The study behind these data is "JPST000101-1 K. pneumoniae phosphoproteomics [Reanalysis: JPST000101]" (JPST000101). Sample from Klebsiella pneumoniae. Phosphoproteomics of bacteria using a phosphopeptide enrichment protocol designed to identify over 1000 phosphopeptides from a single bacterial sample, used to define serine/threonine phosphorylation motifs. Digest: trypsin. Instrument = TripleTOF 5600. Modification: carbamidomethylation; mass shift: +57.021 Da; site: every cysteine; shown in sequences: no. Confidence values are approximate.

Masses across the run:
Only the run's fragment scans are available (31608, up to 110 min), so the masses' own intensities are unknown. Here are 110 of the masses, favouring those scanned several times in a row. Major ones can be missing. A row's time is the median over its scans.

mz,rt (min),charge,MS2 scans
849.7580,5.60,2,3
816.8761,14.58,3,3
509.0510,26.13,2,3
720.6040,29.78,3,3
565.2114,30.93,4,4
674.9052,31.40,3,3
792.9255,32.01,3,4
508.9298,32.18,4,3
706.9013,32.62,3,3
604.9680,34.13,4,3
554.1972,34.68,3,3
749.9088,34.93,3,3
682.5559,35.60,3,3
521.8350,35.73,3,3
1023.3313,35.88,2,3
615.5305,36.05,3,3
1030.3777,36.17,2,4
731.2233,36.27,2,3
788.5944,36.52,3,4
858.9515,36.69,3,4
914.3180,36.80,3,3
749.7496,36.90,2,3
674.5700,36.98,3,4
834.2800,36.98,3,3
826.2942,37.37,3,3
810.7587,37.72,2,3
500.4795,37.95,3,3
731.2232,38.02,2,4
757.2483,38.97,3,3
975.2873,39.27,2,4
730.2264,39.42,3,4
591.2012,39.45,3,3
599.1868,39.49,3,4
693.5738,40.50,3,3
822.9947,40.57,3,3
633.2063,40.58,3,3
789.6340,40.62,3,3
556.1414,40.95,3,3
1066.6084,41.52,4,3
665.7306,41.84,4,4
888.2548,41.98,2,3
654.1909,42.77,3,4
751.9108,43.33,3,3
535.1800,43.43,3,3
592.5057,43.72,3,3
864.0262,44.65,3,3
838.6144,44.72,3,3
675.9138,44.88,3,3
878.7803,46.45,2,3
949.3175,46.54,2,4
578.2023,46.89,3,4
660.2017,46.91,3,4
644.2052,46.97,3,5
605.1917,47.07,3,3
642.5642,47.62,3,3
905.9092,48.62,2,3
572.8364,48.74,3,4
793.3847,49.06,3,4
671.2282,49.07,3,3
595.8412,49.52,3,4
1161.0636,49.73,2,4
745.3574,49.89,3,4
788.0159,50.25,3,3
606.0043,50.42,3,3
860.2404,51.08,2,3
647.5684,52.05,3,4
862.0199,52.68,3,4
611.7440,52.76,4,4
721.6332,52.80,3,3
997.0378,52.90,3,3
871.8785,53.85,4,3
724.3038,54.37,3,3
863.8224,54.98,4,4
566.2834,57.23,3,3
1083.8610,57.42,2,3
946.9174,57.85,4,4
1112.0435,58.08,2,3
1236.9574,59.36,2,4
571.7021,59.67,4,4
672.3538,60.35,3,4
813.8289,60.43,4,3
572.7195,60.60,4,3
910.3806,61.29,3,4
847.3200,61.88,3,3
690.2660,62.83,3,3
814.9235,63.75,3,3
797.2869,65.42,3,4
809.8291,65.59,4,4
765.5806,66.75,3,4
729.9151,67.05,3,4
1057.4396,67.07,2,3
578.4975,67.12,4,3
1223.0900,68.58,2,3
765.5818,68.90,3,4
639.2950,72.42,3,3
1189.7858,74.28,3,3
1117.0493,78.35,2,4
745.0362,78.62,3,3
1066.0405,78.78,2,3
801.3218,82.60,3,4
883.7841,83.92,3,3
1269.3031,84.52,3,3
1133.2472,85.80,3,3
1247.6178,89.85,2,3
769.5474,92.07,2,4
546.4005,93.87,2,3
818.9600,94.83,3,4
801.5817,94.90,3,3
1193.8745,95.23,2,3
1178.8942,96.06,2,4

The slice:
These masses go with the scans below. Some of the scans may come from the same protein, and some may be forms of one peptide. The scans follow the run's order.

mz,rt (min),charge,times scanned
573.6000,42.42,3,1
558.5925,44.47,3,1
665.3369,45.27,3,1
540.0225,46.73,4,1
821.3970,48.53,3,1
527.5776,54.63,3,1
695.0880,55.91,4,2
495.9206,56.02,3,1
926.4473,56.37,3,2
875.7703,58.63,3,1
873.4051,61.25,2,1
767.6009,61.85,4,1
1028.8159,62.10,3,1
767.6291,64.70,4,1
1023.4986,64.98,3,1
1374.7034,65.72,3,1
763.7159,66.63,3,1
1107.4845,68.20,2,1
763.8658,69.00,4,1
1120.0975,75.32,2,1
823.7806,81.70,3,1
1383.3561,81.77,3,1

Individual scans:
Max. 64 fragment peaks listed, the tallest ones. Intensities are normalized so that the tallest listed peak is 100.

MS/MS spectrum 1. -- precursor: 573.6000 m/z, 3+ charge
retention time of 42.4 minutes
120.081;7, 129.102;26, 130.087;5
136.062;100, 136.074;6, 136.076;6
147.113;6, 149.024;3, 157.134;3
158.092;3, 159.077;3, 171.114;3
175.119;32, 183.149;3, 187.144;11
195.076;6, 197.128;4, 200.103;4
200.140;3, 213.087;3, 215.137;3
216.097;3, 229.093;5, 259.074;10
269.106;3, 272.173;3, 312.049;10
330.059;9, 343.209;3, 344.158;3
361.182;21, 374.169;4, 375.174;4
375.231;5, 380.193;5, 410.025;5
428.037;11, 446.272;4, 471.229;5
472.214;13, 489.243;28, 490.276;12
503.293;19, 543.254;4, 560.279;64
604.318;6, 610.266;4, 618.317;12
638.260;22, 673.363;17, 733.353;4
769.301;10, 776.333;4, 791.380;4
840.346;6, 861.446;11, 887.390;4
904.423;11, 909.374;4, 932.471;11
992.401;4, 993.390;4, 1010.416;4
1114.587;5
Peptide matches:
* EM(+15.99)LEHMASTLAQGER | 98%
Protein: Integration host factor subunit beta (ihfB, A6T704)
Fragment matches:
ion	m/z
y5	560.279
y1	175.119
y4	489.243
b5-H2O	638.260
y3	361.182
y6	673.363
y4-NH3	472.214
TL-CO internal	187.144
y9	932.471
y8	861.446
b2-H2O	259.074
b6-H2O	769.301
b7-H2O	840.346
LEH internal	380.193
y4-H2O	471.229
AQ internal	200.103
TL-H2O internal	197.128
y5-NH3	543.254
y3-NH3	344.158
HM internal	269.106
TL internal	215.137
AS internal	159.077
b2-CH4SO	213.087
y1-NH3	158.092

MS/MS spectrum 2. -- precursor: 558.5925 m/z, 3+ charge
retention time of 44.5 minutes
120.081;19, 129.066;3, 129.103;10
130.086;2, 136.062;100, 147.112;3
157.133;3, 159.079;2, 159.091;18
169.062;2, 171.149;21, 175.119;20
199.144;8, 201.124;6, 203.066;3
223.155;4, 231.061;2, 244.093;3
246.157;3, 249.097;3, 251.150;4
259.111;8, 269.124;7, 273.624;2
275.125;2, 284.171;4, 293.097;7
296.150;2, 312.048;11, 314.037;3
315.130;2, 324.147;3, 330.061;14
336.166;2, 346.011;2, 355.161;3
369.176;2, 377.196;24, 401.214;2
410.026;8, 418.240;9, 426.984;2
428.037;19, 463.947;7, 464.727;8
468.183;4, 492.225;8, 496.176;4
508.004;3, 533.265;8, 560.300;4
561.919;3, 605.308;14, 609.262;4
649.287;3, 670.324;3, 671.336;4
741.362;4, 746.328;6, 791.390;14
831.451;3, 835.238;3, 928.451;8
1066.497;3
Peptide matches:
* DDQHLHHWLDMAR | 99%
Protein: Urocanate hydratase (hutU, A6T6L0)
Fragment matches:
ion	m/z
y3	377.196
y1	175.119
Imm-W	159.091
y5	605.308
y6	791.390
y7++	464.727
y4	492.225
y7	928.451
b6	746.328
b4	496.176
a4	468.183
b5	609.262
y2	246.157
a2	203.066
b10++	649.287
b2	231.061

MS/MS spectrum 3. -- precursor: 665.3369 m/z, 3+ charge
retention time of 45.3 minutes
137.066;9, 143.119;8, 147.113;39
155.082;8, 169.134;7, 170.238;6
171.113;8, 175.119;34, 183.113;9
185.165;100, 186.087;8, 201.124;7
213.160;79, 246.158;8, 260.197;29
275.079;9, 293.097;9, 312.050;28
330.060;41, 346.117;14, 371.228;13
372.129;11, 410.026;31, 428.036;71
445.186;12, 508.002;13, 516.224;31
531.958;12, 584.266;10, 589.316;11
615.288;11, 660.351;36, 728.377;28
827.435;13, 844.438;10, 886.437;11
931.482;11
Peptide matches:
* VIVACGGAVATSTM(+15.99)AAEEIK | 90%
Protein: PTS galactitol transporter subunit IIB (gatB, A0A939NST5)
Fragment matches:
ion	m/z
a2	185.165
b2	213.160
y1	147.113
y6	660.351
y2	260.197
b8	728.377
ACGG internal	346.117
y3-H2O	371.228
b9	827.435
y5	589.316
y8-CH4SO	844.438
CGG internal	275.079
GGA internal	186.087
VA internal	171.113
VA-CO internal	143.119

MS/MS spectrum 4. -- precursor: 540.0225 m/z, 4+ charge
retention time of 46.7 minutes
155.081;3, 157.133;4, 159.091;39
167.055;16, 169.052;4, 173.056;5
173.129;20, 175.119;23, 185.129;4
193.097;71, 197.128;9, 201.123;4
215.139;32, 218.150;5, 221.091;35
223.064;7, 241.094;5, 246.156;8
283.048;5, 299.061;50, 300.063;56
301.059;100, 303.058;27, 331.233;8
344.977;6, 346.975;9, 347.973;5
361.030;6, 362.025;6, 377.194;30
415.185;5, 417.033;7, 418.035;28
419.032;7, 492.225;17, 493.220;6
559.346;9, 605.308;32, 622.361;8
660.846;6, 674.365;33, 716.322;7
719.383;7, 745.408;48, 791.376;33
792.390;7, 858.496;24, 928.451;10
Against scan 2, the neutral mass is about 483.31 Da heavier. The peaks in common include scan 2's y1, y2, y3, y4, y5, y6 and y7.
Peptide matches:
* EIIKDDQHLHHWLDMAR | 90%
Protein: Urocanate hydratase (hutU, A6T6L0)
Fragment matches:
ion	m/z
Imm-W	159.091
y6	791.376
a2	215.139
y5	605.308
y3	377.194
y1	175.119
y4	492.225
y7	928.451
y2	246.156

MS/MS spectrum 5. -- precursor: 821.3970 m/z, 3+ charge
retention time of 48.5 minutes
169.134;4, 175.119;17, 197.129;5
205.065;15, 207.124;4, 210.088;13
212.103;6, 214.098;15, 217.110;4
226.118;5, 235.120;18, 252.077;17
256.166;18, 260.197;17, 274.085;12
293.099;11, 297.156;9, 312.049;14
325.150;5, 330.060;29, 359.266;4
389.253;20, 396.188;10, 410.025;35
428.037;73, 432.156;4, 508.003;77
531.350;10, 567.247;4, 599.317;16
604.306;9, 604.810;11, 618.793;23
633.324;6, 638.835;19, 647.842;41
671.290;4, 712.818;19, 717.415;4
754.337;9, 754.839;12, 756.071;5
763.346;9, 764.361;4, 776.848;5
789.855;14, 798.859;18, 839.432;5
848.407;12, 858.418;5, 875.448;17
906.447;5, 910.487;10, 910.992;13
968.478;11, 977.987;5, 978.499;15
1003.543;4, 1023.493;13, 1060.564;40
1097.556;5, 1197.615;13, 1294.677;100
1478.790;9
Peptide matches:
* M(+15.99)GS(+79.97)TGIGNGIAIPHGKLEEDTLR | 70%
* M(+15.99)GST(+79.97)GIGNGIAIPHGKLEEDTLR | 25%
Protein: Nitrogen regulatory protein (ptsN, A6TEM3)
Fragment matches (top candidate):
ion	m/z
y11	1294.677
y11++	647.842
y9	1060.564
y3	389.253
y11-H2O++	638.835
y1	175.119
y7	875.448
y10++	599.317
b2	205.065
y10	1197.615
y17++ iso1	910.992
b3-H3PO4	274.085
y17++	910.487
y13	1478.790
y5	633.324
y7-NH3	858.418
b5-H3PO4	432.156
y8	1003.543

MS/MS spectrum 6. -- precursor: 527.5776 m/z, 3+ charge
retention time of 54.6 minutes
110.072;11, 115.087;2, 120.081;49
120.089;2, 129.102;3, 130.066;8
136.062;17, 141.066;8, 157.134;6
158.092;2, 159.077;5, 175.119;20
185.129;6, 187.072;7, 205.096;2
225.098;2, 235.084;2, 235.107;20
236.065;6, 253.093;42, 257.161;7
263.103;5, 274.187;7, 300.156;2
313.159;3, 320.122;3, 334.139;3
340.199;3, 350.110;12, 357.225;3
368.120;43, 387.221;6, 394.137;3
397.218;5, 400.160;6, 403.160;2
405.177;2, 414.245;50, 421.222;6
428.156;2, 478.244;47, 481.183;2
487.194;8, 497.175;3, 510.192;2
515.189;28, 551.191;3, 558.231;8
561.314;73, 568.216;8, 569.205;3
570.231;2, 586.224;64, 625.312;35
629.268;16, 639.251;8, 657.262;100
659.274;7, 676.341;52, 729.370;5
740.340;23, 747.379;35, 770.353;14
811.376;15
Peptide matches:
* DHDFAAIADFGM(+15.99)VR | 99%
Protein: Purine nucleoside phosphorylase DeoD-type (deoD, A6THZ9)
Fragment matches:
ion	m/z
b6	657.262
y5-CH4SO	561.314
b5	586.224
y6-CH4SO	676.341
y4-CH4SO	414.245
Imm-F	120.081
y4	478.244
b3	368.120
b2	253.093
y7-CH4SO	747.379
y5	625.312
b4	515.189
y6	740.340
y1	175.119
DF-CO internal	235.107
a6	629.268
y7	811.376
b7	770.353
b3-H2O	350.110
Imm-H	110.072
a5	558.231
b5-H2O	568.216
a4	487.194
b6-H2O	639.251
AD internal	187.072
y2	274.187
y2-NH3	257.161
AI internal	185.129
AI-CO internal	157.134
HDF internal	400.160
y3	421.222
AD-CO internal	159.077
DF internal	263.103
y5++	313.159
y3-CH4SO	357.225
DFG internal	320.122
DFA internal	334.139
b4-H2O	497.175
DFAA internal	405.177
b2-H2O	235.084
IAD internal	300.156
FG internal	205.096
y1-NH3	158.092
a2	225.098

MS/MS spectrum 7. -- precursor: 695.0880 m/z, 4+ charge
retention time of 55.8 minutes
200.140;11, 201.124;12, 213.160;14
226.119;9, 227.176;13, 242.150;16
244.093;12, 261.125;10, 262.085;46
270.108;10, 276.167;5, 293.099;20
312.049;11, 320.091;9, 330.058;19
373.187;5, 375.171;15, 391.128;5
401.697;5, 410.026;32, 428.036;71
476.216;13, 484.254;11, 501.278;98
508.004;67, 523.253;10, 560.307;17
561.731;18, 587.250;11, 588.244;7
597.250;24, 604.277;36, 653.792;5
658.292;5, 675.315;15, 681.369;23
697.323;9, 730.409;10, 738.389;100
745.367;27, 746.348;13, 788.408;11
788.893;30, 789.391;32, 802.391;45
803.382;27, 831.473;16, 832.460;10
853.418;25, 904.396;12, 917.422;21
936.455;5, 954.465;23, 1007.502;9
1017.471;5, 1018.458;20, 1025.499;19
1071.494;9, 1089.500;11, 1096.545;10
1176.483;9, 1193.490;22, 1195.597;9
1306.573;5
Peptide matches:
* DDIMVKKNDCSVLYGFGPLFSTDR | 60%
* something unlisted | 40%
Protein: Entericidin B membrane lipoprotein (ecnB, A0A2X3F779), if the peptide is right
Fragment matches:
ion	m/z
y6	738.389
y16++	917.422
y10	1096.545
b11	1306.573
b11++	653.792
y3-H2O	373.187

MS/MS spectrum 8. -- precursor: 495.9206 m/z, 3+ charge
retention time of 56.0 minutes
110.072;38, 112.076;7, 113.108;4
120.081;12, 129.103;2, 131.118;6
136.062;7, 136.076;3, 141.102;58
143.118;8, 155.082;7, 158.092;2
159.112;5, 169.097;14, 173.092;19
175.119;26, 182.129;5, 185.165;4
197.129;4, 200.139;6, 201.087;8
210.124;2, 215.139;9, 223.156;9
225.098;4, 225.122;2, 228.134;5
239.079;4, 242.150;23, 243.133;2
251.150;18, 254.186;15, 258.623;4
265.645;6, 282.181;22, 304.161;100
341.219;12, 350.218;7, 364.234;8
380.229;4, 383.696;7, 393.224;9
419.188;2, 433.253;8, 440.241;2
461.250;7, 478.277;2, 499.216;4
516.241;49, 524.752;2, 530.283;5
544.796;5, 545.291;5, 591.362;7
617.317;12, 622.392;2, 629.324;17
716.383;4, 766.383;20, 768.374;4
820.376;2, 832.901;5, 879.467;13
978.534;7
Peptide matches:
* S(+79.97)VLQVLHIPDER | 99%
Protein: Peptide deformylase (def, A0A6H0A7V7)
Fragment matches:
ion	m/z
y2	304.161
y4	516.241
Imm-H	110.072
y1	175.119
LQ internal	242.150
b3-H3PO4	282.181
y6	766.383
LH internal	251.150
y5	629.324
b2-H3PO4	169.097
y7	879.467
VLQ internal	341.219
LH-CO internal	223.156
LHI internal	364.234
VLH internal	350.218
y6++	383.696
y8	978.534
QV-CO internal	200.139
QV internal	228.134
y9-NH3++	545.291
y9-H2O++	544.796
y4-NH3	499.216
y4++	258.623
b7-H3PO4++	380.229
a2	239.079
y7++	440.241
y3	419.188
QVLH internal	478.277
y1-NH3	158.092
b6-H3PO4	622.392
Probable co-eluting peptide: AELEEYREELVSHFAR, charge 4, m/z 495.25; its peaks: b2 201.087, y3 393.224, y4 530.283, y5 617.317, y6 716.383

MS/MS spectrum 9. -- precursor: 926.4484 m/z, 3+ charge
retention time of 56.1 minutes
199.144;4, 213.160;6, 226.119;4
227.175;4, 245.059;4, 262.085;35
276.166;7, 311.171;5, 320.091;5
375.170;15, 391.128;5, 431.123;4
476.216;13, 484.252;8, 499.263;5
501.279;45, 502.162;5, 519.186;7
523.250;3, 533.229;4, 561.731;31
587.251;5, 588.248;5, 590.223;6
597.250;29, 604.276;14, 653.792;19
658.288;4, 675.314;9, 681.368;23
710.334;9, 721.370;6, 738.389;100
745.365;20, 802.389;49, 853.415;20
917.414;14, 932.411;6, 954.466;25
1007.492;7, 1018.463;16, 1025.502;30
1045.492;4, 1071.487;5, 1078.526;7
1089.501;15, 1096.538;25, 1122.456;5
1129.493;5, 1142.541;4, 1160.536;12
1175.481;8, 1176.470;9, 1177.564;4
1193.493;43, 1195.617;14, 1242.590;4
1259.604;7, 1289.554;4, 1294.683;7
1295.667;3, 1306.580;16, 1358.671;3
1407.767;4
Peptide matches:
* DDIMVKKNDCSVLYGFGPLFSTDR | 55%
* something unlisted | 45%
Protein: Entericidin B membrane lipoprotein (ecnB, A0A2X3F779), if the peptide is right
Fragment matches:
ion	m/z
y6	738.389
y10	1096.538
b11++	653.792
b11	1306.580
y16++	917.414
y11	1259.604
y10-H2O	1078.526
y11-NH3	1242.590
b11-NH3	1289.554

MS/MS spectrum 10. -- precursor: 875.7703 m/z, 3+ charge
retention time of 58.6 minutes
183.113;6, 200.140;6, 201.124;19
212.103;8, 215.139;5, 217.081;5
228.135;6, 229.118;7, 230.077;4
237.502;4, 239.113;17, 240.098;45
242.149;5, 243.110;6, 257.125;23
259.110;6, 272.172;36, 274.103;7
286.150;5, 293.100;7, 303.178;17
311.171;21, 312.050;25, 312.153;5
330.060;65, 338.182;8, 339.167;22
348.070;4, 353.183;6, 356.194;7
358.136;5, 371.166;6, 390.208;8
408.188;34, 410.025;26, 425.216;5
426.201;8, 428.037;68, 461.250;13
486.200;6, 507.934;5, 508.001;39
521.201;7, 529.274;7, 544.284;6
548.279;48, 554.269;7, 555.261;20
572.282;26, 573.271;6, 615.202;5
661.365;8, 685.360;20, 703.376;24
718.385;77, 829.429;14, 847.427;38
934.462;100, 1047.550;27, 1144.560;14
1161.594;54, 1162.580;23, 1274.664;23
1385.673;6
Peptide matches:
* QQVSFIYDNQQLNLSEGLSASGAR | 99%
Protein: Lysozyme inhibitor (mliC, A0A2X3DJY0)
Fragment matches:
ion	m/z
y10	934.462
y8	718.385
y12	1161.594
y6	548.279
b2-NH3	240.098
y9	847.427
y11	1047.550
b5-H2O	572.282
b6	703.376
b2	257.125
y13	1274.664
b3-NH3	339.167
b6-H2O	685.360
LS internal	201.124
y3	303.178
b2-H2O	239.113
y12-NH3	1144.560
y5	461.250
b3-H2O	338.182
b4-NH3	426.201
y7	661.365
y4	390.208
b3	356.194
YDNQ internal	521.201
SEG internal	274.103
QV-CO internal	200.140
LS-H2O internal	183.113
NQ internal	243.110
NQQ internal	371.166
QV internal	228.135
b5-NH3	573.271
SE internal	217.081
DNQ internal	358.136
QL internal	242.149
y3-NH3	286.150
b4-H2O	425.216
DN internal	230.077

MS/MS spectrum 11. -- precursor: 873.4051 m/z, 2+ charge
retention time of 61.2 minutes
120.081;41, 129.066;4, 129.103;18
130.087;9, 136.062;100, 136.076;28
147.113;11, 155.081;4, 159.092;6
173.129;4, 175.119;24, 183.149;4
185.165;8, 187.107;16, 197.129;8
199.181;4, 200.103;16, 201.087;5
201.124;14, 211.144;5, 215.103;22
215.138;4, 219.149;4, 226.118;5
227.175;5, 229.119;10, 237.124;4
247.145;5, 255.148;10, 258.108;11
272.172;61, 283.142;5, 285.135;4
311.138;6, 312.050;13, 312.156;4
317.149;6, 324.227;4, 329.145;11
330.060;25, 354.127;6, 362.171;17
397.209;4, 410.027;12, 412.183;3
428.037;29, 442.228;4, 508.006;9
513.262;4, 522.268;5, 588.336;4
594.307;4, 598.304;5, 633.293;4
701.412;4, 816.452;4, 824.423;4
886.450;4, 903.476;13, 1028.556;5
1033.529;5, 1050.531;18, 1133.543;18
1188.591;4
Peptide matches:
* DVFVHFS(+79.97)AIQGNGFK | 90%
Protein: Cold shock protein CspC (cspC, W9BPN2)
Fragment matches:
ion	m/z
Imm-F	120.081
b2	215.103
y10-H3PO4	1050.531
y1-H2O	129.103
b3	362.171
a2	187.107
y9-H3PO4	903.476
y1	147.113
y1-NH3	130.087
y5	522.268
b5	598.304
y11-H3PO4++	594.307
precursor-H3PO4++	824.423

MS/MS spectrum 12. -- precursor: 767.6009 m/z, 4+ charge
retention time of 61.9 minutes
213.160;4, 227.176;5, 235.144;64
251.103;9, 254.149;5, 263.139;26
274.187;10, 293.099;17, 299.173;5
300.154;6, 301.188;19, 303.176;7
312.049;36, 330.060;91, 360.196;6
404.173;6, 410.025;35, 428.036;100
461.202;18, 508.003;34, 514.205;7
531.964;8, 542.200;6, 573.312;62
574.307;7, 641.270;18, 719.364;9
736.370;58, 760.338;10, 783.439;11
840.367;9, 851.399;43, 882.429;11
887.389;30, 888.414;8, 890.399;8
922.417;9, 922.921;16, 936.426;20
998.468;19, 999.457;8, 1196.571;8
Peptide matches:
* SMADHVQAM(+15.99)LAFHEMGVPTFDYGNNIR | 60%
* SMADHVQAMLAFHEM(+15.99)GVPTFDYGNNIR | 30%
Protein: Urocanate hydratase (hutU, A6T6L0)
Fragment matches (top candidate):
ion	m/z
y5	573.312
y6	736.370
y7	851.399
b17++	936.426
y8	998.468
b6	641.270
PTFD internal	461.202
b8	840.367
y10	1196.571
y23+++	888.414
a5	514.205
b5	542.200
VQA internal	299.173
GVP internal	254.149

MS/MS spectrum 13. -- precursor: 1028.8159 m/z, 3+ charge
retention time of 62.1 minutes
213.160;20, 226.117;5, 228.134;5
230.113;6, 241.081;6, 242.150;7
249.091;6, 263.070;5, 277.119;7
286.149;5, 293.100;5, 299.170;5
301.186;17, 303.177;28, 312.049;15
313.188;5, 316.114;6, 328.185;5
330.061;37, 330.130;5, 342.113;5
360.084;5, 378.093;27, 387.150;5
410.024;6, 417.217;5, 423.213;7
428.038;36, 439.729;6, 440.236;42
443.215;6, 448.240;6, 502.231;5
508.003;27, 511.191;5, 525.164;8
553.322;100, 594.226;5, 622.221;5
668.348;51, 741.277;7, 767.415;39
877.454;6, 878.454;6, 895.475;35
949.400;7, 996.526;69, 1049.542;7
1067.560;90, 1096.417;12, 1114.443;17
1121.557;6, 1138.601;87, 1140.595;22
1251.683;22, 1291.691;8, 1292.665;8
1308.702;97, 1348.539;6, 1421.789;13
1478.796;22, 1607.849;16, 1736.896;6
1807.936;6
Peptide matches:
* IVDDM(+15.99)FETM(+15.99)YAEEGIGLAATQVDIHQR | 99%
Protein: a variant or close relative of Peptide deformylase (def, A0A6H0A7V7)
Fragment matches:
ion	m/z
y4	553.322
y12	1308.702
y9	1067.560
y10	1138.601
y8	996.526
y5	668.348
y3	440.236
y6	767.415
y7	895.475
y2	303.177
y11	1251.683
y14	1478.796
b2	213.160
b9	1114.443
y15	1607.849
y13	1421.789
DDM(+15.99)F internal	525.164
FE internal	277.119
GLA internal	242.150
b8-H2O	949.400
y3-NH3	423.213
y9-H2O	1049.542
b4	443.215
y7-NH3	878.454
EEG internal	316.114
y17	1807.936
y7-H2O	877.454
y16	1736.896
y10-NH3	1121.557
b11	1348.539
y7++	448.240
TM(+15.99) internal	249.091
y7-NH3++	439.729
TQ internal	230.113
VDD internal	330.130
y2-NH3	286.149
b3	328.185
QV internal	228.134
DM(+15.99) internal	263.070
AEEG internal	387.150
GLAA internal	313.188

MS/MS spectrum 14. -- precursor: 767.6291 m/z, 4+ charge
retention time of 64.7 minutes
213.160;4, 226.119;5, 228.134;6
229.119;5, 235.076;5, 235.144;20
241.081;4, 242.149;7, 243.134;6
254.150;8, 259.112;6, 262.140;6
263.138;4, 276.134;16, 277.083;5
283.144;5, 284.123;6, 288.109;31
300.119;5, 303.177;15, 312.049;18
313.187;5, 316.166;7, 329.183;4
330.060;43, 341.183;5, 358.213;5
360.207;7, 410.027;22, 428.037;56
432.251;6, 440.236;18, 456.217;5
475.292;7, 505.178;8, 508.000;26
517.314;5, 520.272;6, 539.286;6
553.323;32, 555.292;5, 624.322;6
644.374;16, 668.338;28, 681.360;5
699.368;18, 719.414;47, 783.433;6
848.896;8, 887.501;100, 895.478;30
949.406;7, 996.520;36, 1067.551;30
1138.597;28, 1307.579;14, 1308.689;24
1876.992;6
Peptide matches:
* IVDDM(+15.99)FETMYAEKGIGLAATQVDIHQR | 60%
* IVDDMFETM(+15.99)YAEKGIGLAATQVDIHQR | 25%
Protein: Peptide deformylase (def, A0A6H0A7V7)
Fragment matches (top candidate):
ion	m/z
y8	996.520
y4	553.323
y9	1067.551
y7	895.478
y10	1138.597
y5	668.338
y12	1308.689
y3	440.236
y2	303.177
b8-H2O	949.406
GLA internal	242.149
GIG internal	228.134
GLAA internal	313.187
AEK internal	329.183
b2	213.160

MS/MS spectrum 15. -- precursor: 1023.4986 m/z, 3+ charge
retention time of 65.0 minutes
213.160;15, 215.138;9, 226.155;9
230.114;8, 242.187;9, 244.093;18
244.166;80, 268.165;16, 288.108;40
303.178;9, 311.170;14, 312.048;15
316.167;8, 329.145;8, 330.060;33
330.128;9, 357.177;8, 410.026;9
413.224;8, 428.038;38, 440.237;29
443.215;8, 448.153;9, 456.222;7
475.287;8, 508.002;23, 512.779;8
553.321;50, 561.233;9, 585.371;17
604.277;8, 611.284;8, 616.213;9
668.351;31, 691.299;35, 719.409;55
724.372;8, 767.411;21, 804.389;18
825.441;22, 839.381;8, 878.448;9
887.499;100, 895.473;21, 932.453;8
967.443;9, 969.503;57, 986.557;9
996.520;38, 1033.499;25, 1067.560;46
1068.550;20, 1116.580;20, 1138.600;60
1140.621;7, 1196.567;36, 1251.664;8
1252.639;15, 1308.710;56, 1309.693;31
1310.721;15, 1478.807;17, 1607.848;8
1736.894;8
Peptide matches:
* IVDDMFETM(+15.99)YAEKGIGLAATQVDIHQR selected as M+1 | 55%
* IVDDM(+15.99)FETMYAEKGIGLAATQVDIHQR selected as M+1 | 40%
Protein: Peptide deformylase (def, A0A6H0A7V7)
Fragment matches (top candidate):
ion	m/z
y10	1138.600
y12	1308.710
y4	553.321
y9	1067.560
y8	996.520
y5	668.351
y3	440.237
y7	895.473
y6	767.411
y14	1478.807
b2	213.160
VDD internal	330.128
y7-NH3	878.448
y2	303.178
y11	1251.664
b4	443.215

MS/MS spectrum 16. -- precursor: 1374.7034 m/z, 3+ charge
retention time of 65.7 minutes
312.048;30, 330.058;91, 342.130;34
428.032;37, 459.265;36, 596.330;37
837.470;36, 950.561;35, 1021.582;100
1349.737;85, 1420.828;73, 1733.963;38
Peptide matches:
* QAADTPQIQQLQQQVEQNPEDAQLASQLALQLHQVGR | 60%
* something unlisted | 40%
Protein: Thioredoxin domain-containing protein EC-YbbN (ybbN, A0A332AAY8), if the peptide is right
Fragment matches:
ion	m/z
y9	1021.582
y13	1420.828
y5	596.330
y7	837.470
y4	459.265
y8	950.561
PED internal	342.130

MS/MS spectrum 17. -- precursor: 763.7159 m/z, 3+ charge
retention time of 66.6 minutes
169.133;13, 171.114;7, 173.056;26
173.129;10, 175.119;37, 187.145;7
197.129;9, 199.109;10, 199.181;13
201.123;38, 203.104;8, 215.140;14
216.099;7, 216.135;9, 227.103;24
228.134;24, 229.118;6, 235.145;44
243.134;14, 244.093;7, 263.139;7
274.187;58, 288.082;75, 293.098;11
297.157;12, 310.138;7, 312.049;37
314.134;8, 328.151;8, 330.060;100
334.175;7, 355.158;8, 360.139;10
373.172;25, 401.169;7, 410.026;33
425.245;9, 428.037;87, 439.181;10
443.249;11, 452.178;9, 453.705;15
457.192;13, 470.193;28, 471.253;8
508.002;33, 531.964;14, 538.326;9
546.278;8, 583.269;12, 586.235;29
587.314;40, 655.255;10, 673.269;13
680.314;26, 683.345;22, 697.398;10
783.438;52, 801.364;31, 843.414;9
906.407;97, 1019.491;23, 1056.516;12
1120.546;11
Peptide matches:
* DGDISILELNVTLPETEESKS | 90%
Protein: Cell division topological specificity factor (minE, A6TAX5)
Fragment matches:
ion	m/z
y8	906.407
b3	288.082
PETEE internal	586.235
b5-H2O	470.193
b2	173.056
y6	680.314
a4	373.172
y9	1019.491
y8++	453.705
PETEES internal	673.269
PETE internal	457.192
b6-H2O	583.269
y10	1120.546
SILE internal	443.249
ETE internal	360.139
y2-H2O	216.135
b8	843.414
PET internal	328.151
b4	401.169
PET-H2O internal	310.138

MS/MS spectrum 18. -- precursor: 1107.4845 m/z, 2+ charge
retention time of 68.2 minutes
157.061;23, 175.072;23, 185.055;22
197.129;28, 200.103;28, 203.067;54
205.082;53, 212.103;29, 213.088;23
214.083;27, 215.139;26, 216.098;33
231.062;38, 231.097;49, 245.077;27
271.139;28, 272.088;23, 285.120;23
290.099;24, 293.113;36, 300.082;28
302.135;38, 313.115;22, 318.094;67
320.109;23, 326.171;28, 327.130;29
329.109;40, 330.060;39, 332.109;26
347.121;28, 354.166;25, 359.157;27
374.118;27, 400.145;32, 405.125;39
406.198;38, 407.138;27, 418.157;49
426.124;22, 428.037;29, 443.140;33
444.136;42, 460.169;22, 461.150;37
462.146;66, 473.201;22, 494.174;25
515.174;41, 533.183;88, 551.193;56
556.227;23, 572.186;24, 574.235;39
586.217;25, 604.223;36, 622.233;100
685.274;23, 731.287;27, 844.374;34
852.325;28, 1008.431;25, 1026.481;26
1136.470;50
Peptide matches:
* AAQSDEELYEIITEAGSSDDA | 99%
Protein: Nitrogen regulatory protein (ptsN, A6TEM3)
Fragment matches:
ion	m/z
y7	622.233
y6-H2O	533.183
SDD internal	318.094
y6	551.193
y2	205.082
b10	1136.470
SSDD internal	405.125
TEA internal	302.135
ELY internal	406.198
SDEE internal	461.150
y7-H2O	604.223
b8	844.374
AGS internal	216.098
SDD-H2O internal	300.082
GSSD internal	347.121
b3	271.139
y9	852.325
DEE internal	374.118
TEAG internal	359.157
b7	731.287
y4	407.138
SDE internal	332.109
y5	494.174
SSD internal	290.099
y3	320.109
SSD-H2O internal	272.088
b5	473.201
QSDE internal	460.169

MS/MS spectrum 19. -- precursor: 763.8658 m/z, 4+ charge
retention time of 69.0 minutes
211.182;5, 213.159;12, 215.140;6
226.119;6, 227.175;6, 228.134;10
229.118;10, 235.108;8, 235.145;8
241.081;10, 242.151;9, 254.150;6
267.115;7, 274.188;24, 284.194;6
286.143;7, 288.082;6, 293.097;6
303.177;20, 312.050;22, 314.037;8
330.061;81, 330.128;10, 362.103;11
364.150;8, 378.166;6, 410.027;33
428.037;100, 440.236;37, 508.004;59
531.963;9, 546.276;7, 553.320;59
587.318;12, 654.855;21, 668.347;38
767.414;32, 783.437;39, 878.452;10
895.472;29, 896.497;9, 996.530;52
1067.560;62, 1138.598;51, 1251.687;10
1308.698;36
Compared with scan 13, this peptide measures about 31.99 Da lighter. The peaks in common include scan 13's y5, y6, y7, y8, y9, y10, y11 and y12.
Peptide matches:
* IVDDMFETMYAEEGIGLAATQVDIHQR | 90%
Protein: a variant or close relative of Peptide deformylase (def, A0A6H0A7V7)
Fragment matches:
ion	m/z
y9	1067.560
y4	553.320
y8	996.530
y10	1138.598
y5	668.347
y3	440.236
y12	1308.698
y6	767.414
y7	895.472
y12++	654.855
y2	303.177
b2	213.159
DDM internal	362.103
y7-NH3	878.452
DI internal	229.118
VDD internal	330.128
y11	1251.687
QV internal	228.134
GLA internal	242.151
YA internal	235.108
YAE internal	364.150
FET internal	378.166
IGL internal	284.194

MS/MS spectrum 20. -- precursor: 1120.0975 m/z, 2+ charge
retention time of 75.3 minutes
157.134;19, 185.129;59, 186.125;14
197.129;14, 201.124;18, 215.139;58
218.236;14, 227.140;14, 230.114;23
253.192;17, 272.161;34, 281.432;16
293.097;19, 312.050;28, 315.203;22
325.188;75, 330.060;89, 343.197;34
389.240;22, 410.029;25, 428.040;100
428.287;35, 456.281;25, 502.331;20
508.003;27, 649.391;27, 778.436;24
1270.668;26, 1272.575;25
Peptide matches:
* ALITGITGQDGSYLAEFLLEK | 90%
Protein: GDP-mannose 4,6-dehydratase (gmd, Q5KQY5)
Fragment matches:
ion	m/z
b2	185.129
a5	428.287
ITG internal	272.161
y5	649.391
b5	456.281
y6	778.436
y3	389.240
y4	502.331
a2	157.134

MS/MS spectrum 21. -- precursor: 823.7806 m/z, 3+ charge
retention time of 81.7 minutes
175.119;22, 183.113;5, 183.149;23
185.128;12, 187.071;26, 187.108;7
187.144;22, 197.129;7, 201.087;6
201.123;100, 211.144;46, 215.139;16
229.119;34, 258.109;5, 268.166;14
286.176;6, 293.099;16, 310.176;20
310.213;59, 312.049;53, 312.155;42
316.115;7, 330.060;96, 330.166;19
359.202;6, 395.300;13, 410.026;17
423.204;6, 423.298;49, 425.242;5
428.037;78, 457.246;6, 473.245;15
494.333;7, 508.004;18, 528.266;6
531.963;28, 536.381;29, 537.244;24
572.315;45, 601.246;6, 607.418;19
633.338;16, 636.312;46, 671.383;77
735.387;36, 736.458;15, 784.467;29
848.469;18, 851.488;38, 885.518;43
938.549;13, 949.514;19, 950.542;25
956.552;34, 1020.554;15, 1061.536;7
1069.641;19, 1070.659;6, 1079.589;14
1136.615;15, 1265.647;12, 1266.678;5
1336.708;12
Peptide matches: no reliable match

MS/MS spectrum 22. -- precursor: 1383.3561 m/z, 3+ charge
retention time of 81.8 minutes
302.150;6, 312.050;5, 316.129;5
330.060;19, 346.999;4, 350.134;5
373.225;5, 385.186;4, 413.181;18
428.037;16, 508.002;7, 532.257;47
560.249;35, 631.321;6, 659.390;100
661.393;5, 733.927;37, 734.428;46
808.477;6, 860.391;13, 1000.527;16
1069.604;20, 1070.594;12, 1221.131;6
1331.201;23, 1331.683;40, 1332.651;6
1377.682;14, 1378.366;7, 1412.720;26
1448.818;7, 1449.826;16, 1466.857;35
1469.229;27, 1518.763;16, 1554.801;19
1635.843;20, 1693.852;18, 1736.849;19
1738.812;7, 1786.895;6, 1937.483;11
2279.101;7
Peptide matches:
* QFGPFVSDYAVIYGYSQQVSQAMDAGLRPVVDSVNAIR | 90%
Protein: DUF3053 domain-containing protein (B5L96_23225, A0A0V9IK88)
Fragment matches:
ion	m/z
y6	659.390
y14++ iso1	734.428
y14++	733.927
y14	1466.857
b5-NH3	560.249
y27++	1469.229
y26++	1412.720
y25++	1331.201
y10	1069.604
y30++	1635.843
y32++	1736.849
b4-NH3	413.181
y28++	1518.763
y14-NH3	1449.826
precursor-NH3+++	1377.682
b8-H2O	860.391
y14-H2O	1448.818
FGP internal	302.150
y23++	1221.131
y12-NH3++	661.393
b3-NH3	316.129
DYA internal	350.134

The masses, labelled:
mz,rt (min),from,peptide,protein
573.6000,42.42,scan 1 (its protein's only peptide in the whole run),EM(+15.99)LEHMASTLAQGER,ihfB (rests on one peptide)
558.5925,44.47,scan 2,DDQHLHHWLDMAR,hutU
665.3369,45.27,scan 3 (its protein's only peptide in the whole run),VIVACGGAVATSTM(+15.99)AAEEIK,gatB (rests on one peptide)
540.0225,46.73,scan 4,EIIKDDQHLHHWLDMAR,hutU
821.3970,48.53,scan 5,M(+15.99)GS(+79.97)TGIGNGIAIPHGKLEEDTLR (site uncertain),ptsN
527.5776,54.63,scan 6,DHDFAAIADFGM(+15.99)VR,deoD
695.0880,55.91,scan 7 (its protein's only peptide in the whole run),DDIMVKKNDCSVLYGFGPLFSTDR (uncertain),"ecnB, if the peptide is right (rests on one peptide)"
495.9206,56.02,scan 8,S(+79.97)VLQVLHIPDER,def
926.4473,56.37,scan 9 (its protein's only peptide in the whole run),DDIMVKKNDCSVLYGFGPLFSTDR (uncertain),"ecnB, if the peptide is right (rests on one peptide)"
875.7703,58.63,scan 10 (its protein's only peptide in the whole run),QQVSFIYDNQQLNLSEGLSASGAR,mliC (rests on one peptide)
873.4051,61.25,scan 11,DVFVHFS(+79.97)AIQGNGFK,cspC
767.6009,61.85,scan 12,SMADHVQAM(+15.99)LAFHEMGVPTFDYGNNIR (site uncertain),hutU
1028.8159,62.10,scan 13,IVDDM(+15.99)FETM(+15.99)YAEEGIGLAATQVDIHQR,a variant or close relative of def
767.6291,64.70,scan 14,IVDDM(+15.99)FETMYAEKGIGLAATQVDIHQR (site uncertain),def
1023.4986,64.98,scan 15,IVDDMFETM(+15.99)YAEKGIGLAATQVDIHQR selected as M+1 (site uncertain),def
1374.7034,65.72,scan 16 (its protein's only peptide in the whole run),QAADTPQIQQLQQQVEQNPEDAQLASQLALQLHQVGR (uncertain),"ybbN, if the peptide is right (rests on one peptide)"
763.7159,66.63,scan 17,DGDISILELNVTLPETEESKS,minE
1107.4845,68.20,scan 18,AAQSDEELYEIITEAGSSDDA,ptsN
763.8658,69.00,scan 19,IVDDMFETMYAEEGIGLAATQVDIHQR,a variant or close relative of def
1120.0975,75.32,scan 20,ALITGITGQDGSYLAEFLLEK,gmd
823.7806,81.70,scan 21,unknown,-
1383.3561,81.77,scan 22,QFGPFVSDYAVIYGYSQQVSQAMDAGLRPVVDSVNAIR,DUF3053 domain-containing protein (A0A0V9IK88)

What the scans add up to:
- Scans 2, 4 and 12: 3 peptides of Urocanate hydratase (hutU, A6T6L0). These scans cover residues 301-327 and 381-397 of its 562 residues.
- Scans 5 and 18: 2 peptides of Nitrogen regulatory protein (ptsN, A6TEM3). These scans cover residues 60-82 and 142-162 of its 162 residues.
- Scans 8, 13, 14, 15 and 19: 3 peptides of Peptide deformylase (def, A0A6H0A7V7) or of its close relatives.